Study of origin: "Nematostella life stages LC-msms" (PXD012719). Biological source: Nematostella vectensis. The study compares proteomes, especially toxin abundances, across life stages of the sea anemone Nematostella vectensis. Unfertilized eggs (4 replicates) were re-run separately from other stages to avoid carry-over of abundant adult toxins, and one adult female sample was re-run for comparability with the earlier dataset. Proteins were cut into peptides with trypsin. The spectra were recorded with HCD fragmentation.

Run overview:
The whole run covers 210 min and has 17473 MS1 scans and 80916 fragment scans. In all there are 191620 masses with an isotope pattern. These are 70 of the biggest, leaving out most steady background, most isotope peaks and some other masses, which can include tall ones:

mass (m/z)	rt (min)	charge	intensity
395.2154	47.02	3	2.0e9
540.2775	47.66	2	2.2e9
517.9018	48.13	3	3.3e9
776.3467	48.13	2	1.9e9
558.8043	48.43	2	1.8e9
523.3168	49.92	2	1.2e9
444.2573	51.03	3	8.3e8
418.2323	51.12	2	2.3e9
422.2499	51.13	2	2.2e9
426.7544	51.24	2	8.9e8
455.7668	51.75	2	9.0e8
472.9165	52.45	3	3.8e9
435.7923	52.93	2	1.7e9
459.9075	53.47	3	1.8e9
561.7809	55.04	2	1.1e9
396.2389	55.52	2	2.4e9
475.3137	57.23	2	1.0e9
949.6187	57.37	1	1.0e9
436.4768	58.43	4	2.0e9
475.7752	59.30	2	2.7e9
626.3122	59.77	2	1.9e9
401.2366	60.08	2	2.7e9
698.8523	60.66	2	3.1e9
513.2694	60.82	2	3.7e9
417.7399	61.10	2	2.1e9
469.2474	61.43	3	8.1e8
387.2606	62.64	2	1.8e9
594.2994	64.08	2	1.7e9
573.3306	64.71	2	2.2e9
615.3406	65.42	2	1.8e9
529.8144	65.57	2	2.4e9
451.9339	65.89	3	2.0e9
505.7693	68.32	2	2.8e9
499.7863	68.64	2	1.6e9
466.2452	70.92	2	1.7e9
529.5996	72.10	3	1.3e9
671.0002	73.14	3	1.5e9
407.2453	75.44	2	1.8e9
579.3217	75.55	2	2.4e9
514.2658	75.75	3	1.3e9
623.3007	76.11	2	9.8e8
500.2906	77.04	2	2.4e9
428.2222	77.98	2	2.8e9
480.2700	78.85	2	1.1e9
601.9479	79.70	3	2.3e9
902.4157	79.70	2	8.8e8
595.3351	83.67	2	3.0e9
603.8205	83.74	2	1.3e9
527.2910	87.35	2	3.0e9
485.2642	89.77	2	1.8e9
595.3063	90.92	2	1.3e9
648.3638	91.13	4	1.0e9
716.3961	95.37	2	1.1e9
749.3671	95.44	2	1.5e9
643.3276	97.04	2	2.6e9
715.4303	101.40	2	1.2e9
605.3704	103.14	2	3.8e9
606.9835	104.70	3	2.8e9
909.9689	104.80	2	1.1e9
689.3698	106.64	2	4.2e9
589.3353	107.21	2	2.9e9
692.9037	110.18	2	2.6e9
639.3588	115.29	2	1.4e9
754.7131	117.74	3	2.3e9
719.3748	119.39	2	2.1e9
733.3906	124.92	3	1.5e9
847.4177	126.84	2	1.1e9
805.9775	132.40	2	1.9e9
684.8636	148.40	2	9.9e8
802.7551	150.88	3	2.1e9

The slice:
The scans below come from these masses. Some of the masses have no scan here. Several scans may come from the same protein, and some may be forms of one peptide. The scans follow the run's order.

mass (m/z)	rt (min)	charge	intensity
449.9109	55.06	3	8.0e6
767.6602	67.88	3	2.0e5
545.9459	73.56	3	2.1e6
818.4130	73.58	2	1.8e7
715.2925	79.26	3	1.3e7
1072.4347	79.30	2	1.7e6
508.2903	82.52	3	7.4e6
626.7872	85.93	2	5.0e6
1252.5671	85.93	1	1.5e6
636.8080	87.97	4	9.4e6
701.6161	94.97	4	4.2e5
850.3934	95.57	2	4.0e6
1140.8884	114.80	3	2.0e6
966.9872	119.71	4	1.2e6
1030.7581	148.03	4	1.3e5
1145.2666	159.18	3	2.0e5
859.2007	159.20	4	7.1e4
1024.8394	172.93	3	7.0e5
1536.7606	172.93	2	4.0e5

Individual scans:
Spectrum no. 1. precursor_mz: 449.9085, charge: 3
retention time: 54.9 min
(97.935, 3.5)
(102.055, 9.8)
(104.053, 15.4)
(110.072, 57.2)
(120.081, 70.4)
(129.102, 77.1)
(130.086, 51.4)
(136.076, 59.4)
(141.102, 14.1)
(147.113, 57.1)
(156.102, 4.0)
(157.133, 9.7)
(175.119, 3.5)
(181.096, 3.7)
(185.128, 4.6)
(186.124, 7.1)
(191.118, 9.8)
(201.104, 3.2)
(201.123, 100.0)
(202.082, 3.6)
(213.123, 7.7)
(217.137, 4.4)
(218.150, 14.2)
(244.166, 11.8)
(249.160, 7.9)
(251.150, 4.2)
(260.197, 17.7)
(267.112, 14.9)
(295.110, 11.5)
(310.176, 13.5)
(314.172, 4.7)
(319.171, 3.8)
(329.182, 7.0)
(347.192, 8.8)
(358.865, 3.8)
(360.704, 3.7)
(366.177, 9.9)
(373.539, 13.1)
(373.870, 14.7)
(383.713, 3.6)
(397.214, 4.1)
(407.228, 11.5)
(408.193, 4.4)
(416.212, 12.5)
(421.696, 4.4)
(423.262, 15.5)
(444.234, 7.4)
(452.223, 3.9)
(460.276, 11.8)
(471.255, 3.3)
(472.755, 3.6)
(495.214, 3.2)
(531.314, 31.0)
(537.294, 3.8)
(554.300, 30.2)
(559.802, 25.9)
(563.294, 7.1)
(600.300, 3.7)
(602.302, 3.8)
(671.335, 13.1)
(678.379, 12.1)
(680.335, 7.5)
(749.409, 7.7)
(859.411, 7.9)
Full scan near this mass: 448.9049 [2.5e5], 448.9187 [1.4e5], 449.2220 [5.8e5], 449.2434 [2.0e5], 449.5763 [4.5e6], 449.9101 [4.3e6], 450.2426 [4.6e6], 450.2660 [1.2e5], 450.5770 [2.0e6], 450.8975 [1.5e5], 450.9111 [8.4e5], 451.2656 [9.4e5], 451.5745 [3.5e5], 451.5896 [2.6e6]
Best match: KSNVDLHFPYK
Confidence: 95%
Peak labels:
110.07	Imm-H
120.08	Imm-F
129.10	y(1)-H2O
130.09	y(1)-NH3
136.08	Imm-Y
147.11	y(1)
310.18	y(2)
329.18	b(6)^2+
366.18	int DLH
407.23	y(3)
408.19	int FPY
444.23	p-NH3^3+
554.30	y(4)

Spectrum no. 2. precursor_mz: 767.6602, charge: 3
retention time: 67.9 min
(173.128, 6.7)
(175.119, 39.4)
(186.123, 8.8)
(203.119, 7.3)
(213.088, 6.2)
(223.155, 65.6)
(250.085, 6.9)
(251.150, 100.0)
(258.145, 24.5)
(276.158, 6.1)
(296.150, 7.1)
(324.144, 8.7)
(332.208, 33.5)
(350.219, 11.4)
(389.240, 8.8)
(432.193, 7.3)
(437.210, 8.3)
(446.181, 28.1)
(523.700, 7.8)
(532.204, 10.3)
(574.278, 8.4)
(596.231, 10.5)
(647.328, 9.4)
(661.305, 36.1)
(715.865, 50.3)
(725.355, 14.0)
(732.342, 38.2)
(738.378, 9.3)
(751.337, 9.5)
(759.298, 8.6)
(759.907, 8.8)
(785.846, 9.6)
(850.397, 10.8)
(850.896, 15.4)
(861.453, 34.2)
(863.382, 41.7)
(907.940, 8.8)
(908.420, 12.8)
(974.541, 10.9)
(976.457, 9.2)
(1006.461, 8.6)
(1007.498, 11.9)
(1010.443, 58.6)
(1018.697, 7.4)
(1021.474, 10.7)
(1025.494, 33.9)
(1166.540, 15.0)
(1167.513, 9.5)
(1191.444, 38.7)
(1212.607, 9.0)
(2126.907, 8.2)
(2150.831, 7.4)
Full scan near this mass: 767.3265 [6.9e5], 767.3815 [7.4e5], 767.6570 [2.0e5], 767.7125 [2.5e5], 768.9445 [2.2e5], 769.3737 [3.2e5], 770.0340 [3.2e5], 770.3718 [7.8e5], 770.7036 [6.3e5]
Best match: REC[Carbamidomethyl]PSESC[Carbamidomethyl]GAGVFMASHFDR with an M+1 precursor
Confidence: 99%
Peak labels:
175.12	y(1)
432.19	y(7)^2+
437.21	y(3)
446.18	b(3)
532.20	b(9)^2+
574.28	y(4)
596.23	b(11)^2+
661.31	y(5)
732.34	y(6)
759.30	b(6)
863.38	y(7)
1010.44	y(8)
1166.54	y(10)
1191.44	b(11)

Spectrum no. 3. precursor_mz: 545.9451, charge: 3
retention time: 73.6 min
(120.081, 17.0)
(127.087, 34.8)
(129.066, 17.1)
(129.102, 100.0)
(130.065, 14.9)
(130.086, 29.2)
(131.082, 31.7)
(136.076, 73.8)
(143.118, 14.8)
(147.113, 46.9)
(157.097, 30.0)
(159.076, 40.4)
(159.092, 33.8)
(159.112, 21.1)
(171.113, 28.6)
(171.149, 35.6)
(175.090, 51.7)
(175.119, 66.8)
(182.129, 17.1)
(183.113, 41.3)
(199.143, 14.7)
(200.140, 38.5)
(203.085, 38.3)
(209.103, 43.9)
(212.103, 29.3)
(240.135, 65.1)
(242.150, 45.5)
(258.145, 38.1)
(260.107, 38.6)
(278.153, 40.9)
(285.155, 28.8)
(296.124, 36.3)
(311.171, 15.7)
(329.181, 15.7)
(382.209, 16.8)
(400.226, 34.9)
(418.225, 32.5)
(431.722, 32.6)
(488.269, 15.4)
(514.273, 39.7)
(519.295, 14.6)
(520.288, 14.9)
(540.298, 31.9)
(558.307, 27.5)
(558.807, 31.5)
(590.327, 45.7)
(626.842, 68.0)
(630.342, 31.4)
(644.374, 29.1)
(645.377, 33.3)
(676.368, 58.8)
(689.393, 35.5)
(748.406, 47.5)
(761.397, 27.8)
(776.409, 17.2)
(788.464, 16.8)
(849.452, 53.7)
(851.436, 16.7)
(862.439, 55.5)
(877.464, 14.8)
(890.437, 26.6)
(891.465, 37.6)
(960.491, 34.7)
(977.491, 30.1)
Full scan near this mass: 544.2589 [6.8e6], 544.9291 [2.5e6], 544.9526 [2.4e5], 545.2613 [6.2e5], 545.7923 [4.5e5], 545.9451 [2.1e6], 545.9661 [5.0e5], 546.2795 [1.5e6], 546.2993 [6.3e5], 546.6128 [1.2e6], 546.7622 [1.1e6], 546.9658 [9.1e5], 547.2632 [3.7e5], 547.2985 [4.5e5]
Best match: ASVAAMQQTTQQIMK
Confidence: 99%
Peak labels:
129.10	y(1)-H2O
130.09	y(1)-NH3
131.08	a(2)
147.11	y(1)
159.08	b(2)
240.14	b(3)-H2O
242.15	int VAA
258.15	b(3)
278.15	y(2)
311.17	b(4)-H2O
329.18	b(4)
382.21	b(5)-H2O
519.30	y(4)
748.41	y(6)
849.45	y(7)
960.49	y(8)-NH3

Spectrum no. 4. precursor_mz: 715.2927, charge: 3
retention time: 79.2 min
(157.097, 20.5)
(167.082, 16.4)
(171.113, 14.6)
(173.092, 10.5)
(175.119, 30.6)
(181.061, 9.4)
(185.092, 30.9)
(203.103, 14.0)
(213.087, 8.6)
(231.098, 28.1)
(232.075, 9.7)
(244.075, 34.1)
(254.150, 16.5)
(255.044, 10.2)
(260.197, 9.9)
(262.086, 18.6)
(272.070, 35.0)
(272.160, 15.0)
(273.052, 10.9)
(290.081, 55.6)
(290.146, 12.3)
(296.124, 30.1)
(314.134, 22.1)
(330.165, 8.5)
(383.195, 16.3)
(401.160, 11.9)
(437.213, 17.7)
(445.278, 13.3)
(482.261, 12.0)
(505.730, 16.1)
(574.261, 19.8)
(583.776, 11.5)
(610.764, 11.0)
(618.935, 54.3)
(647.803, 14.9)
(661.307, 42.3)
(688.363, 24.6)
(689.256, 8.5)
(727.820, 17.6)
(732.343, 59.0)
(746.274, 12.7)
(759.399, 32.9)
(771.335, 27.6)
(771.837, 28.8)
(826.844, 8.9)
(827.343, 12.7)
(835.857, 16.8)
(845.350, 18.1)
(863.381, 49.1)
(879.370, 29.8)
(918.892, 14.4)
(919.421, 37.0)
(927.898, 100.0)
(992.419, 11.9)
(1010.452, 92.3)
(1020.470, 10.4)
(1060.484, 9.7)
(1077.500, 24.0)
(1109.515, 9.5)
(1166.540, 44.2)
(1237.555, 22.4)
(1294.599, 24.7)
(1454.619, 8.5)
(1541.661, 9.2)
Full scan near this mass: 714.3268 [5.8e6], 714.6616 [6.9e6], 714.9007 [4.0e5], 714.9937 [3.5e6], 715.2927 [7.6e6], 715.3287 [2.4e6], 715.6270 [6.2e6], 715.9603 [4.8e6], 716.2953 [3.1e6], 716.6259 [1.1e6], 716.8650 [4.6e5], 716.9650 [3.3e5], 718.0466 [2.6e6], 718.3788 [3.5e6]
Best match: EC[Carbamidomethyl]PSESC[Carbamidomethyl]GAGVFMASHFDR
Confidence: 99%
Peak labels:
157.10	int GV
167.08	int PS-H2O
175.12	y(1)
185.09	int PS
262.09	a(2)
272.07	b(2)-H2O
290.08	b(2)
290.15	y(2)
296.12	int PSE-H2O
314.13	int PSE
437.21	y(3)
505.73	y(8)^2+
583.78	y(10)^2+
618.94	y(17)^3+
647.80	y(12)^2+
661.31	y(5)
727.82	y(13)^2+
732.34	y(6)
771.34	y(14)^2+
771.84	y(14)^2+ isotope
826.84	y(15)-H2O^2+
827.34	y(15)-NH3^2+
835.86	y(15)^2+
863.38	y(7)
879.37	y(16)^2+
918.89	y(17)-H2O^2+
927.90	y(17)^2+
1010.45	y(8)
1109.52	y(9)
1166.54	y(10)
1294.60	y(12)
1454.62	y(13)
1541.66	y(14)

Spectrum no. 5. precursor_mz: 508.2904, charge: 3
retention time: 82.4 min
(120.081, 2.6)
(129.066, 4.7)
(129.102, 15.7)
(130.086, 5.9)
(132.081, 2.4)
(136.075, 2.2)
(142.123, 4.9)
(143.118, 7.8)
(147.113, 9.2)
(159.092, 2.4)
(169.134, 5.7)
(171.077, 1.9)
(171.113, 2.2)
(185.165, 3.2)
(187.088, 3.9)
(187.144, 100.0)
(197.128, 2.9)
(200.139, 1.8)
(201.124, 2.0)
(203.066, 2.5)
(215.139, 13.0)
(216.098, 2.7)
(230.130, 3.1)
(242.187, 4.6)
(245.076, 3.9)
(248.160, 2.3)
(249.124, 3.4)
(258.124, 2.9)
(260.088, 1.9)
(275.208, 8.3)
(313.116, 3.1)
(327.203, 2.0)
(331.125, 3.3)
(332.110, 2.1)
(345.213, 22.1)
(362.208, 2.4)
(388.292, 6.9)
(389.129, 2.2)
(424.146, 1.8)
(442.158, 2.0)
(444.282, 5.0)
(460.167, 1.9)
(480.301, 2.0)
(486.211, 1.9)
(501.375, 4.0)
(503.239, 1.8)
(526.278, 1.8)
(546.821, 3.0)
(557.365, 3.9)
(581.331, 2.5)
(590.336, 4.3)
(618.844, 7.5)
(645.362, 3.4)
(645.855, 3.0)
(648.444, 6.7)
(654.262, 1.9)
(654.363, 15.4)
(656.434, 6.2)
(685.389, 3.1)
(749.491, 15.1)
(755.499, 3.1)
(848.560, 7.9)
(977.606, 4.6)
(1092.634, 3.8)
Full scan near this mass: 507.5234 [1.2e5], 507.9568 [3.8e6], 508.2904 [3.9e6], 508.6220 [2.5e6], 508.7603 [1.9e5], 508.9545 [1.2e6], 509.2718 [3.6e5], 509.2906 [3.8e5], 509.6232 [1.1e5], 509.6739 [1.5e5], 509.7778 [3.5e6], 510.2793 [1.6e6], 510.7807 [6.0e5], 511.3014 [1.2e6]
Best match: AWNNQGPVVIVPTK
Confidence: 90%
Peak labels:
129.10	y(1)-H2O
130.09	y(1)-NH3
147.11	y(1)
159.09	Imm-W
230.13	a(2)
248.16	y(2)
258.12	b(2)
327.20	y(3)-H2O
345.21	y(3)
444.28	y(4)
486.21	b(4)
557.37	y(5)
654.26	b(6)-NH3
656.43	y(6)
755.50	y(7)

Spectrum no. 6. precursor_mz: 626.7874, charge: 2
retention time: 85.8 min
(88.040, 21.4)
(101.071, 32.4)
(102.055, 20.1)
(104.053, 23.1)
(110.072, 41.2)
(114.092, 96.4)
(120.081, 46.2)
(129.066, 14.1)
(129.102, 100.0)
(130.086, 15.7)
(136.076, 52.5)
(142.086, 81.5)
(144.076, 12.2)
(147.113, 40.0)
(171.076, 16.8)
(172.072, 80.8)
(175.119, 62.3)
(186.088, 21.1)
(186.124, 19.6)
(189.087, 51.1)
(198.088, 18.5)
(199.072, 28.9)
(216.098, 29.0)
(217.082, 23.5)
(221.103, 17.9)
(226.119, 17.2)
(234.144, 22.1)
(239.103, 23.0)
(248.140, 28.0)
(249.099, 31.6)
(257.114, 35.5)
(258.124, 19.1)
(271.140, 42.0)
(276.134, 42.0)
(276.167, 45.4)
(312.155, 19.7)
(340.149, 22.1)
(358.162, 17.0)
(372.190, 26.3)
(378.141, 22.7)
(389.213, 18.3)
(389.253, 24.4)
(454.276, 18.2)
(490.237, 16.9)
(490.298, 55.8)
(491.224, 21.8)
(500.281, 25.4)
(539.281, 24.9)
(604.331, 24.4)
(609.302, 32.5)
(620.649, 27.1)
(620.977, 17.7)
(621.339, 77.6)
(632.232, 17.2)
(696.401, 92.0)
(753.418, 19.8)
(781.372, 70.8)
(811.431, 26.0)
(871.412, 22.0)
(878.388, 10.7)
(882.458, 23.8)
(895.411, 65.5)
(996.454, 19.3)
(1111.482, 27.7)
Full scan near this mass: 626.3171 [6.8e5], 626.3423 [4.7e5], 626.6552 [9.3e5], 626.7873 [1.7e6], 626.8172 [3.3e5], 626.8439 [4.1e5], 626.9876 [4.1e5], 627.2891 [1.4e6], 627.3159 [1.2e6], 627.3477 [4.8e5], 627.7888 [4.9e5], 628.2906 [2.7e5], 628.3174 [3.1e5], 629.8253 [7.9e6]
Best match: [Acetyl]-VDTNC[Carbamidomethyl]MTLTR
Confidence: 99%
Peak labels:
88.04	Imm-D
104.05	Imm-M
114.09	a(1)
142.09	b(1)
175.12	y(1)
239.10	b(2)-H2O
257.11	b(2)
276.17	y(2)
340.15	b(3)-H2O
358.16	b(3)
389.25	y(3)
490.30	y(4)
621.34	y(5)
632.23	b(5)
781.37	y(6)
878.39	y(7)-NH3
895.41	y(7)
996.45	y(8)
1111.48	y(9)

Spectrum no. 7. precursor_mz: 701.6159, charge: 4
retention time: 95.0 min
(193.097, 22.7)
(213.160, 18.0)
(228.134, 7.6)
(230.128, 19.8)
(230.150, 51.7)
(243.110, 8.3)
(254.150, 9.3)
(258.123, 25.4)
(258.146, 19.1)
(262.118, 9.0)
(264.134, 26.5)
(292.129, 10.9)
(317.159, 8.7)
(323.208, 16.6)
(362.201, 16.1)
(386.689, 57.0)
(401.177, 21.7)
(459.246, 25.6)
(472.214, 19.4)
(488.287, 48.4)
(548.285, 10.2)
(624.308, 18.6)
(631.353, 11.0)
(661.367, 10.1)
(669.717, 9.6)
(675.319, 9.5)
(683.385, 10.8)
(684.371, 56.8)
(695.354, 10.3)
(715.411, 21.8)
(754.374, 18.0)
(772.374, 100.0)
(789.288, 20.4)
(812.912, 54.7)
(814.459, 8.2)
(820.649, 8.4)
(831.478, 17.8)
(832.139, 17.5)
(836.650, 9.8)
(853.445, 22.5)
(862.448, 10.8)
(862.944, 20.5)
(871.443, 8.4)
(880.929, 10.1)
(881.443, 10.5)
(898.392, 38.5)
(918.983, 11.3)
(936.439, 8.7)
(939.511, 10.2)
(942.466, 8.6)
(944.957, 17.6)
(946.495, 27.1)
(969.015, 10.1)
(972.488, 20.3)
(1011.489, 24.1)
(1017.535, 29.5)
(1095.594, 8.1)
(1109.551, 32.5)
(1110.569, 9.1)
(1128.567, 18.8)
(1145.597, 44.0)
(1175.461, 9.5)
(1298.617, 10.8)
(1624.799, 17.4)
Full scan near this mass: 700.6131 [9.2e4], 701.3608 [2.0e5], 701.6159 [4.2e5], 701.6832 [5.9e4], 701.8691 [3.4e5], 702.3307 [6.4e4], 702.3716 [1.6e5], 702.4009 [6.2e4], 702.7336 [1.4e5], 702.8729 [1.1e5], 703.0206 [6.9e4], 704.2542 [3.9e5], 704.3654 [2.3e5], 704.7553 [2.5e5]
Best match: AWNNQGPVVIVPTKYYTVPTDHFR with an M+1 precursor
Confidence: 85%
Peak labels:
230.13	y(3)^2+
254.15	int GPV
258.12	b(2)
386.69	y(6)^2+
459.25	y(3)
675.32	y(5)
754.37	y(6)-H2O
772.37	y(6)
812.91	y(13)^2+
853.45	y(7)-H2O
862.45	y(14)^2+
862.94	y(14)^2+ isotope
871.44	y(7)
918.98	y(15)^2+
972.49	y(8)
1298.62	y(10)
1624.80	y(13)

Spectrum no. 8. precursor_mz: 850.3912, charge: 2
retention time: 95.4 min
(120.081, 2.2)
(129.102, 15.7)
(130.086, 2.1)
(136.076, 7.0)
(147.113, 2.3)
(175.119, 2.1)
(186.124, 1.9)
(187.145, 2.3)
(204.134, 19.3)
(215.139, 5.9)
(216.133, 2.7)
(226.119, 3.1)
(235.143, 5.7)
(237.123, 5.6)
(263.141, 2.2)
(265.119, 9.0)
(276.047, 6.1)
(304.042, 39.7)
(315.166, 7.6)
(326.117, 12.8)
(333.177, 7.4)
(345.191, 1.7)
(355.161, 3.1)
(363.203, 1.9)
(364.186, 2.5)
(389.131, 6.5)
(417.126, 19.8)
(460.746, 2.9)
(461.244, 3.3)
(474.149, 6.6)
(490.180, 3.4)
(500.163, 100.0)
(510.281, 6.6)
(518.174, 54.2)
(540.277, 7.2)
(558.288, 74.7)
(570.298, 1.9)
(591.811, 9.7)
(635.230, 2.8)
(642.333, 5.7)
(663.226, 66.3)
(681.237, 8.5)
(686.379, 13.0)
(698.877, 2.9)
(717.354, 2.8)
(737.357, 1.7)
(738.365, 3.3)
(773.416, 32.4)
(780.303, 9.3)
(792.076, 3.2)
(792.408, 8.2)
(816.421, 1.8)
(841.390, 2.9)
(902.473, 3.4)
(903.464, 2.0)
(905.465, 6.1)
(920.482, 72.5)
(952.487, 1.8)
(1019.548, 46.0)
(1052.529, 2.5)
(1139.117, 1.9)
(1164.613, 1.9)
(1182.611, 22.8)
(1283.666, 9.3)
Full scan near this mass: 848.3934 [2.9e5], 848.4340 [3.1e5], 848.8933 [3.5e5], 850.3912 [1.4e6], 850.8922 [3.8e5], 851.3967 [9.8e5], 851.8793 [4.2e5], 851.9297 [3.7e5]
Best match: C[Pyro-carbamidomethyl]C[Carbamidomethyl]LTYVFSKPQEGK
Confidence: 90%
Peak labels:
120.08	Imm-F
129.10	y(1)-H2O
130.09	y(1)-NH3
136.08	Imm-Y
147.11	y(1)
186.12	y(2)-H2O
187.15	int LT-CO
204.13	y(2)
215.14	int LT
216.13	int SK
226.12	int PQ
235.14	int YV-CO
237.12	int TY-CO
263.14	int YV
265.12	int TY
276.05	a(2)
304.04	b(2)
315.17	y(3)-H2O
333.18	y(3)
345.19	int FSK-H2O
355.16	int PQE
363.20	int FSK
364.19	int TYV
389.13	a(3)
417.13	b(3)
460.75	y(8)^2+
461.24	y(8)^2+ isotope
490.18	a(4)
500.16	b(4)-H2O
510.28	y(9)^2+
518.17	b(4)
540.28	y(5)-H2O
558.29	y(5)
591.81	y(10)^2+
642.33	y(11)^2+
663.23	b(5)-H2O
681.24	b(5)
686.38	y(6)
698.88	y(12)^2+
773.42	y(7)
780.30	b(6)
841.39	p-H2O^2+
902.47	y(8)-H2O
903.46	y(8)-NH3
920.48	y(8)
1019.55	y(9)
1164.61	y(10)-H2O
1182.61	y(10)
1283.67	y(11)

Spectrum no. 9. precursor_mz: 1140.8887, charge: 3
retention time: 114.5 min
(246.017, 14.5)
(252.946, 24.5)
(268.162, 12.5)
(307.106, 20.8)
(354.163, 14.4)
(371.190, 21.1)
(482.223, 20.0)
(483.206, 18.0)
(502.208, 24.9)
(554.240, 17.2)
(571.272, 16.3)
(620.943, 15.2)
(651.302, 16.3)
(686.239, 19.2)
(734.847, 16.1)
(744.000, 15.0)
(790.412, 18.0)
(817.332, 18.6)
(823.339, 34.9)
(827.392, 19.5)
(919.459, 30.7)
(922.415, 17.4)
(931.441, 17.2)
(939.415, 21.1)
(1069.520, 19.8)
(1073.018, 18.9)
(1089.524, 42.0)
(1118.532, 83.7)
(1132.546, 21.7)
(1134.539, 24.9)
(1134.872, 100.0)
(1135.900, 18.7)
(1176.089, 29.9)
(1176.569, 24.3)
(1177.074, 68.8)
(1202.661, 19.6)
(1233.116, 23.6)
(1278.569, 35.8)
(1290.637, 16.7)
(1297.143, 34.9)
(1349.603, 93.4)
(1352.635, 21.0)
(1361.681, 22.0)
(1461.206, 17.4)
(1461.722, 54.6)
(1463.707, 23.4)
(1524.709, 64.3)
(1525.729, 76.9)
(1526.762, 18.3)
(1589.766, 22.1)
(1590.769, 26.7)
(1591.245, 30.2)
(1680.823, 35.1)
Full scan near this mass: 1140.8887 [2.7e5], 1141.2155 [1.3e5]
Best match: QLEEAQQELSGASSEADKASASIAVEC[Carbamidomethyl]AEALVK with an M+1 precursor
Confidence: 90%
Peak labels:
354.16	b(3)-NH3
371.19	b(3)
482.22	b(4)-H2O
483.21	b(4)-NH3
554.24	b(5)-NH3
571.27	b(5)
790.41	y(7)
827.39	b(7)
919.46	y(8)
939.42	b(8)-NH3
1069.52	b(9)
1132.55	y(23)^2+
1134.54	p-H2O^3+
1134.87	p-NH3^3+
1176.09	y(24)^2+
1202.66	y(11)
1297.14	y(26)^2+
1352.64	y(27)-NH3^2+
1589.77	y(31)^2+

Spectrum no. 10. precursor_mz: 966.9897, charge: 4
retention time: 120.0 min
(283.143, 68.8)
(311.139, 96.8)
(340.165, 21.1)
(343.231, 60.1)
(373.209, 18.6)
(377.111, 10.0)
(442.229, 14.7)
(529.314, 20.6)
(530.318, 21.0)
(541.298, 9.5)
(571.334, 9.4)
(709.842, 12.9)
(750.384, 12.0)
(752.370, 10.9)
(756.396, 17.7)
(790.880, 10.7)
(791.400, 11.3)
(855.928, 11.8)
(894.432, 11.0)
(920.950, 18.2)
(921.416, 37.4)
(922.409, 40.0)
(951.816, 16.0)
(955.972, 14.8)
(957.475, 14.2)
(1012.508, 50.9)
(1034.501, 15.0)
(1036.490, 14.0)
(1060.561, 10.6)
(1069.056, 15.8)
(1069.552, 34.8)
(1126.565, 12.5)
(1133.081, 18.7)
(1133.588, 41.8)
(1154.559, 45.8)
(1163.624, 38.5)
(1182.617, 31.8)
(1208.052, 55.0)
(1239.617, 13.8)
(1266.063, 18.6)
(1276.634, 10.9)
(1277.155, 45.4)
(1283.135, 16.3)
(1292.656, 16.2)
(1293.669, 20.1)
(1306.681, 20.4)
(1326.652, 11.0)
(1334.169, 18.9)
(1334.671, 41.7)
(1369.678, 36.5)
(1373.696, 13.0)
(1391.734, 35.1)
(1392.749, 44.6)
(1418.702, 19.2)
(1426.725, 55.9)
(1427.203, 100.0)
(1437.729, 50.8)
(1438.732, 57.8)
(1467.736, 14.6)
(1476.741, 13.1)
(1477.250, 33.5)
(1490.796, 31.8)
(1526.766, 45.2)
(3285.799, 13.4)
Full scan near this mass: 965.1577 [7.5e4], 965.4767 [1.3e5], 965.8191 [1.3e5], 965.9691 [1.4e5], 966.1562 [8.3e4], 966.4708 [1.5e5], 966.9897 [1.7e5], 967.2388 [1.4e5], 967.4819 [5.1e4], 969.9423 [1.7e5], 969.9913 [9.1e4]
Best match: YFVSSGAVTVNADSTVQILAEEAHPLDRFDVQAANK with an M+2 precursor
Confidence: 75%
Other candidates: YFVSSGAVTVN[Deamidated]ADSTVQILAEEAHPLDRFDVQAANK with an M+1 precursor 15%
A deamidated peptide is hard to tell from a heavier isotope of the unmodified one.
Peak labels for the leading candidate:
283.14	a(2)
311.14	b(2)
791.40	y(14)^2+
855.93	y(15)^2+
894.43	b(9)-H2O
955.97	y(17)^2+
1012.51	y(18)^2+
1069.06	y(19)^2+
1069.55	y(19)^2+ isotope
1133.08	y(20)^2+
1133.59	y(20)^2+ isotope
1182.62	y(21)^2+
1239.62	b(35)^3+
1276.63	y(23)^2+
1334.17	y(24)^2+
1334.67	y(24)^2+ isotope
1369.68	y(25)^2+
1373.70	y(12)
1426.73	y(26)^2+
1467.74	y(27)-NH3^2+
1477.25	b(28)-H2O^2+
1526.77	y(28)^2+

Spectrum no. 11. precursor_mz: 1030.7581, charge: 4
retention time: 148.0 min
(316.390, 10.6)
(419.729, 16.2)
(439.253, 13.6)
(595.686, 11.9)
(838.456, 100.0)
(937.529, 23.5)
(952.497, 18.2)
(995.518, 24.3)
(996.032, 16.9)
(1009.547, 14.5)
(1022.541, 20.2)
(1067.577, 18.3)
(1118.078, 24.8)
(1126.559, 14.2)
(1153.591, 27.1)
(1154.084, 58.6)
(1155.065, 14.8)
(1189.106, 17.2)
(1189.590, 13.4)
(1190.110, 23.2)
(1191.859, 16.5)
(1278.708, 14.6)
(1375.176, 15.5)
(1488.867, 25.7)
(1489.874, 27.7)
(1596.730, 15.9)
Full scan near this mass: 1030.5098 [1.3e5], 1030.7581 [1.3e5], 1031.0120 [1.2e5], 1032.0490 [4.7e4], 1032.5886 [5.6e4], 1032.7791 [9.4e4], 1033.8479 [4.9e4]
Best match: LLYEC[Carbamidomethyl]NPM[Oxidation]AYVIEQAGGMASDGNQPILDIVPTSLHQR with an M+3 precursor
Confidence: 50%
Peak labels:
419.73	y(7)^2+
838.46	y(7)
937.53	y(8)
995.52	y(18)^2+
1022.54	y(19)-NH3^2+
1153.59	y(22)^2+
1154.08	y(22)^2+ isotope
1189.11	y(23)^2+
1278.71	y(11)
1488.87	y(13)
1489.87	y(13) isotope

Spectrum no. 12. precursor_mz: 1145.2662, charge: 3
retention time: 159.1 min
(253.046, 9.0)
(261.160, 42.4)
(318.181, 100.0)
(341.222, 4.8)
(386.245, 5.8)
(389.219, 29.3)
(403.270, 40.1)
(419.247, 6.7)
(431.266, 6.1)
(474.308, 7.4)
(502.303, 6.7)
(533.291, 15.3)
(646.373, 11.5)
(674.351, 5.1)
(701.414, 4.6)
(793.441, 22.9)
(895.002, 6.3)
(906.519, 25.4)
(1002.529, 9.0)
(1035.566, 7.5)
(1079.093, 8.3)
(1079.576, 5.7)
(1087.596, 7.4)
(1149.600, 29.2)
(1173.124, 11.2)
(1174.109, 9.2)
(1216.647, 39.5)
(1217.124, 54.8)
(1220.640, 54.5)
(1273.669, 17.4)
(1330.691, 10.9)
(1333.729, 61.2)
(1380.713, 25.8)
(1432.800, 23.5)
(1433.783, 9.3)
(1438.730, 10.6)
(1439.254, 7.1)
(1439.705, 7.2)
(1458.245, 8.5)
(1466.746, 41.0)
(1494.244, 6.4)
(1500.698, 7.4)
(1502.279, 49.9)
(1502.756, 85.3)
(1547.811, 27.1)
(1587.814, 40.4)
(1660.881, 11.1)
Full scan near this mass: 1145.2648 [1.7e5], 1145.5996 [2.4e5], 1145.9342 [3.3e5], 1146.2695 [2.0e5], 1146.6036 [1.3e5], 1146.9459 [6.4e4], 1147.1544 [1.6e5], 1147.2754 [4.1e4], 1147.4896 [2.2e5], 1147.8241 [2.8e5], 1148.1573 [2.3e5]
Best match: LFGIAGDTNISGDQQQKLDVLANELFINMLR
Confidence: 99%
Peak labels:
261.16	b(2)
318.18	b(3)
389.22	int FGIA
403.27	a(4)
419.25	y(3)
431.27	b(4)
474.31	a(5)
502.30	b(5)
533.29	y(4)
646.37	y(5)
674.35	b(7)
793.44	y(6)
895.00	y(15)^2+
906.52	y(7)
1002.53	b(10)
1035.57	y(8)
1149.60	y(9)
1173.12	y(20)^2+
1216.65	y(21)^2+
1220.64	y(10)
1333.73	y(11)
1380.71	y(24)^2+
1432.80	y(12)
1458.25	y(26)-NH3^2+
1466.75	y(26)^2+
1500.70	b(15)-NH3
1502.28	y(27)^2+
1547.81	y(13)
1660.88	y(14)

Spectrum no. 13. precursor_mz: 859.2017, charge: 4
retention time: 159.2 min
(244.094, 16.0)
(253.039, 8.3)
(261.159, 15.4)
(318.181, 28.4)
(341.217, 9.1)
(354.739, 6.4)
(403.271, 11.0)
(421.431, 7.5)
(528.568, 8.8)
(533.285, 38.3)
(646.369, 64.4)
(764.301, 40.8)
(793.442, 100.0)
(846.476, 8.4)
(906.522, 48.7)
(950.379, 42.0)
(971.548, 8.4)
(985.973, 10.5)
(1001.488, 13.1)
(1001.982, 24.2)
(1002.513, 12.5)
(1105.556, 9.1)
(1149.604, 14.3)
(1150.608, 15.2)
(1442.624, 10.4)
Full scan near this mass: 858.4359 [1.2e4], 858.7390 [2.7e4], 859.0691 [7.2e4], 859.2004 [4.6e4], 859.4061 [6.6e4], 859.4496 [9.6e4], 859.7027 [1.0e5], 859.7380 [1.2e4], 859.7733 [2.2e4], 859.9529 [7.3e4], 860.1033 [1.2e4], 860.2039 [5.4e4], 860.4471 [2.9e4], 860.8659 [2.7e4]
The same neutral mass as scan 12, in a different charge state and at about the same time. Recurring here: that scan's b(2), b(3), b(10), y(4), y(5), y(6), y(7) and y(9).
Best match: LFGIAGDTNISGDQQQKLDVLANELFINMLR
Confidence: 90%
Peak labels:
244.09	int DQ
261.16	b(2)
318.18	b(3)
533.29	y(4)
646.37	y(5)
793.44	y(6)
906.52	y(7)
1001.49	b(19)^2+
1001.98	b(19)^2+ isotope
1002.51	b(10)
1149.60	y(9)
1150.61	y(9) isotope

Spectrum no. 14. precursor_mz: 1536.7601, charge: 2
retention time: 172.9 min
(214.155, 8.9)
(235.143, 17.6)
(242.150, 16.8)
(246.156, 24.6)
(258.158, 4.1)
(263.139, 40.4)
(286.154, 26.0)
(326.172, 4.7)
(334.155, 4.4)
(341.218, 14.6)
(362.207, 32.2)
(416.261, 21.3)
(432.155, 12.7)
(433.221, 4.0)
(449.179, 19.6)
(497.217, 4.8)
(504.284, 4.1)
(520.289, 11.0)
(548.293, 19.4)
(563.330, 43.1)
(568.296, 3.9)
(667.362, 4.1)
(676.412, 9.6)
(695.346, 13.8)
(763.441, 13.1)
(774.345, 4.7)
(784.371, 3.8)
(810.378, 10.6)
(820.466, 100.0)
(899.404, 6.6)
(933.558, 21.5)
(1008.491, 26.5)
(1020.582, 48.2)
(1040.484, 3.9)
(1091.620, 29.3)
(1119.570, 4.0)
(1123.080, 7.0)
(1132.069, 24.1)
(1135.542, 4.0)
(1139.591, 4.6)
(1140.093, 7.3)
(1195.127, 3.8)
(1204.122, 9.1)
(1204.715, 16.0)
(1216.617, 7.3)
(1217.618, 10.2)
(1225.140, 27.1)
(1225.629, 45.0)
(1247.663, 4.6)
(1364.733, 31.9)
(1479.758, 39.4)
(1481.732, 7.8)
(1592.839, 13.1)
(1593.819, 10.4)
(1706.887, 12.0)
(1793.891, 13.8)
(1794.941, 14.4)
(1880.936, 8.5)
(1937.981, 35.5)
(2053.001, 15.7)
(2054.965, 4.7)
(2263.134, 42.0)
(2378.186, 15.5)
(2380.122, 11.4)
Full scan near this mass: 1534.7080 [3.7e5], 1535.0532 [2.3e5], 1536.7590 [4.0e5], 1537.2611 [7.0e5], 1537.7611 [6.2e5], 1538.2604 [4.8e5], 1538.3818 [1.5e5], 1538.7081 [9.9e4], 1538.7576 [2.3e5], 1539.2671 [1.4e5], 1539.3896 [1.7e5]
Best match: YVVWFDPLDGSSNIDC[Carbamidomethyl]LASIGSIFGIAR
Confidence: 99%
Peak labels:
235.14	a(2)
242.15	int GIA
246.16	y(2)
258.16	int VW-CO
263.14	b(2)
286.15	int VW
326.17	int DPL
334.16	int WF
362.21	b(3)
416.26	y(4)
433.22	int VWF
449.18	int WFD
563.33	y(5)
667.36	a(5)
676.41	y(6)
695.35	b(5)
763.44	y(7)
810.38	b(6)
820.47	y(8)
933.56	y(9)
1020.58	y(10)
1091.62	y(11)
1132.07	y(22)^2+
1135.54	b(9)
1204.72	y(12)
1364.73	y(13)
1479.76	y(14)
1592.84	y(15)
1706.89	y(16)
1880.94	y(18)
1937.98	y(19)
2053.00	y(20)
2263.13	y(22)
2378.19	y(23)

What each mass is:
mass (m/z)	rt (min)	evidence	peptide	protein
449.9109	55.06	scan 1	KSNVDLHFPYK	GST C-terminal domain-containing protein (A7SWL2)
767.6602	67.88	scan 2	REC[Carbamidomethyl]PSESC[Carbamidomethyl]GAGVFMASHFDR with an M+1 precursor	Ubiquitin-ribosomal protein eS31 fusion protein (A7RJ25)
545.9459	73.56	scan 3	ASVAAMQQTTQQIMK	phosphoenolpyruvate mutase (A7SG07)
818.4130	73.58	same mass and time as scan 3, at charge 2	ASVAAMQQTTQQIMK	phosphoenolpyruvate mutase (A7SG07)
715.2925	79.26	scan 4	EC[Carbamidomethyl]PSESC[Carbamidomethyl]GAGVFMASHFDR	Ubiquitin-ribosomal protein eS31 fusion protein (A7RJ25)
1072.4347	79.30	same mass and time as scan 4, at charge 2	EC[Carbamidomethyl]PSESC[Carbamidomethyl]GAGVFMASHFDR	Ubiquitin-ribosomal protein eS31 fusion protein (A7RJ25)
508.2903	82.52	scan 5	AWNNQGPVVIVPTK	phosphoenolpyruvate mutase (A7SG07)
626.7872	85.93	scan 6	[Acetyl]-VDTNC[Carbamidomethyl]MTLTR	Fructose-1,6-bisphosphatase isozyme 2 (A7SNH7)
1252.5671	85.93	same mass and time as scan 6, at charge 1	[Acetyl]-VDTNC[Carbamidomethyl]MTLTR	Fructose-1,6-bisphosphatase isozyme 2 (A7SNH7)
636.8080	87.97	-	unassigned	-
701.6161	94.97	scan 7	AWNNQGPVVIVPTKYYTVPTDHFR with an M+1 precursor	phosphoenolpyruvate mutase (A7SG07)
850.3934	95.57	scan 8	C[Pyro-carbamidomethyl]C[Carbamidomethyl]LTYVFSKPQEGK	Ubiquitin-ribosomal protein eS31 fusion protein (A7RJ25)
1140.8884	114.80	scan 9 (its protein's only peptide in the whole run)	QLEEAQQELSGASSEADKASASIAVEC[Carbamidomethyl]AEALVK with an M+1 precursor	ATP synthase F(1) complex subunit delta, mitochondrial (A7S6P8) (rests on one peptide)
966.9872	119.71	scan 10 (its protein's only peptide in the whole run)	YFVSSGAVTVNADSTVQILAEEAHPLDRFDVQAANK with an M+2 precursor (uncertain)	ATP synthase F(1) complex subunit delta, mitochondrial (A7S6P8) (rests on one peptide)
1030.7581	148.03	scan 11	LLYEC[Carbamidomethyl]NPM[Oxidation]AYVIEQAGGMASDGNQPILDIVPTSLHQR with an M+3 precursor (only a guess)	Fructose-1,6-bisphosphatase isozyme 2 (A7SNH7), if the peptide is right
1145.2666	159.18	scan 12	LFGIAGDTNISGDQQQKLDVLANELFINMLR	Fructose-1,6-bisphosphatase isozyme 2 (A7SNH7)
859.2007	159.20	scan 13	LFGIAGDTNISGDQQQKLDVLANELFINMLR	Fructose-1,6-bisphosphatase isozyme 2 (A7SNH7)
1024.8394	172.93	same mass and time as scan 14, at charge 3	YVVWFDPLDGSSNIDC[Carbamidomethyl]LASIGSIFGIAR	Fructose-1,6-bisphosphatase isozyme 2 (A7SNH7)
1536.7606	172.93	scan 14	YVVWFDPLDGSSNIDC[Carbamidomethyl]LASIGSIFGIAR	Fructose-1,6-bisphosphatase isozyme 2 (A7SNH7)

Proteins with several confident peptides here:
- Scans 2, 4 and 8: 3 peptides of Ubiquitin-ribosomal protein eS31 fusion protein (NEMVEDRAFT_v1g159364, A7RJ25). These scans cover residues 119-138 and 144-157 of its 157 residues.
- Scans 3, 5 and 7: 3 peptides of phosphoenolpyruvate mutase (NEMVEDRAFT_v1g189422, A7SG07). These scans cover residues 192-215 and 231-245 of its 282 residues.
- Scans 6, 12, 13 and 14: 3 peptides of Fructose-1,6-bisphosphatase isozyme 2 (NEMVEDRAFT_v1g172491, A7SNH7). These scans cover residues 2-11, 53-83 and 110-137 of its 335 residues. Scan 11 may belong here too.
- Scans 9 and 10: 2 peptides of ATP synthase F(1) complex subunit delta, mitochondrial (NEMVEDRAFT_v1g186353, A7S6P8). These scans cover residues 59-127 of its 130 residues.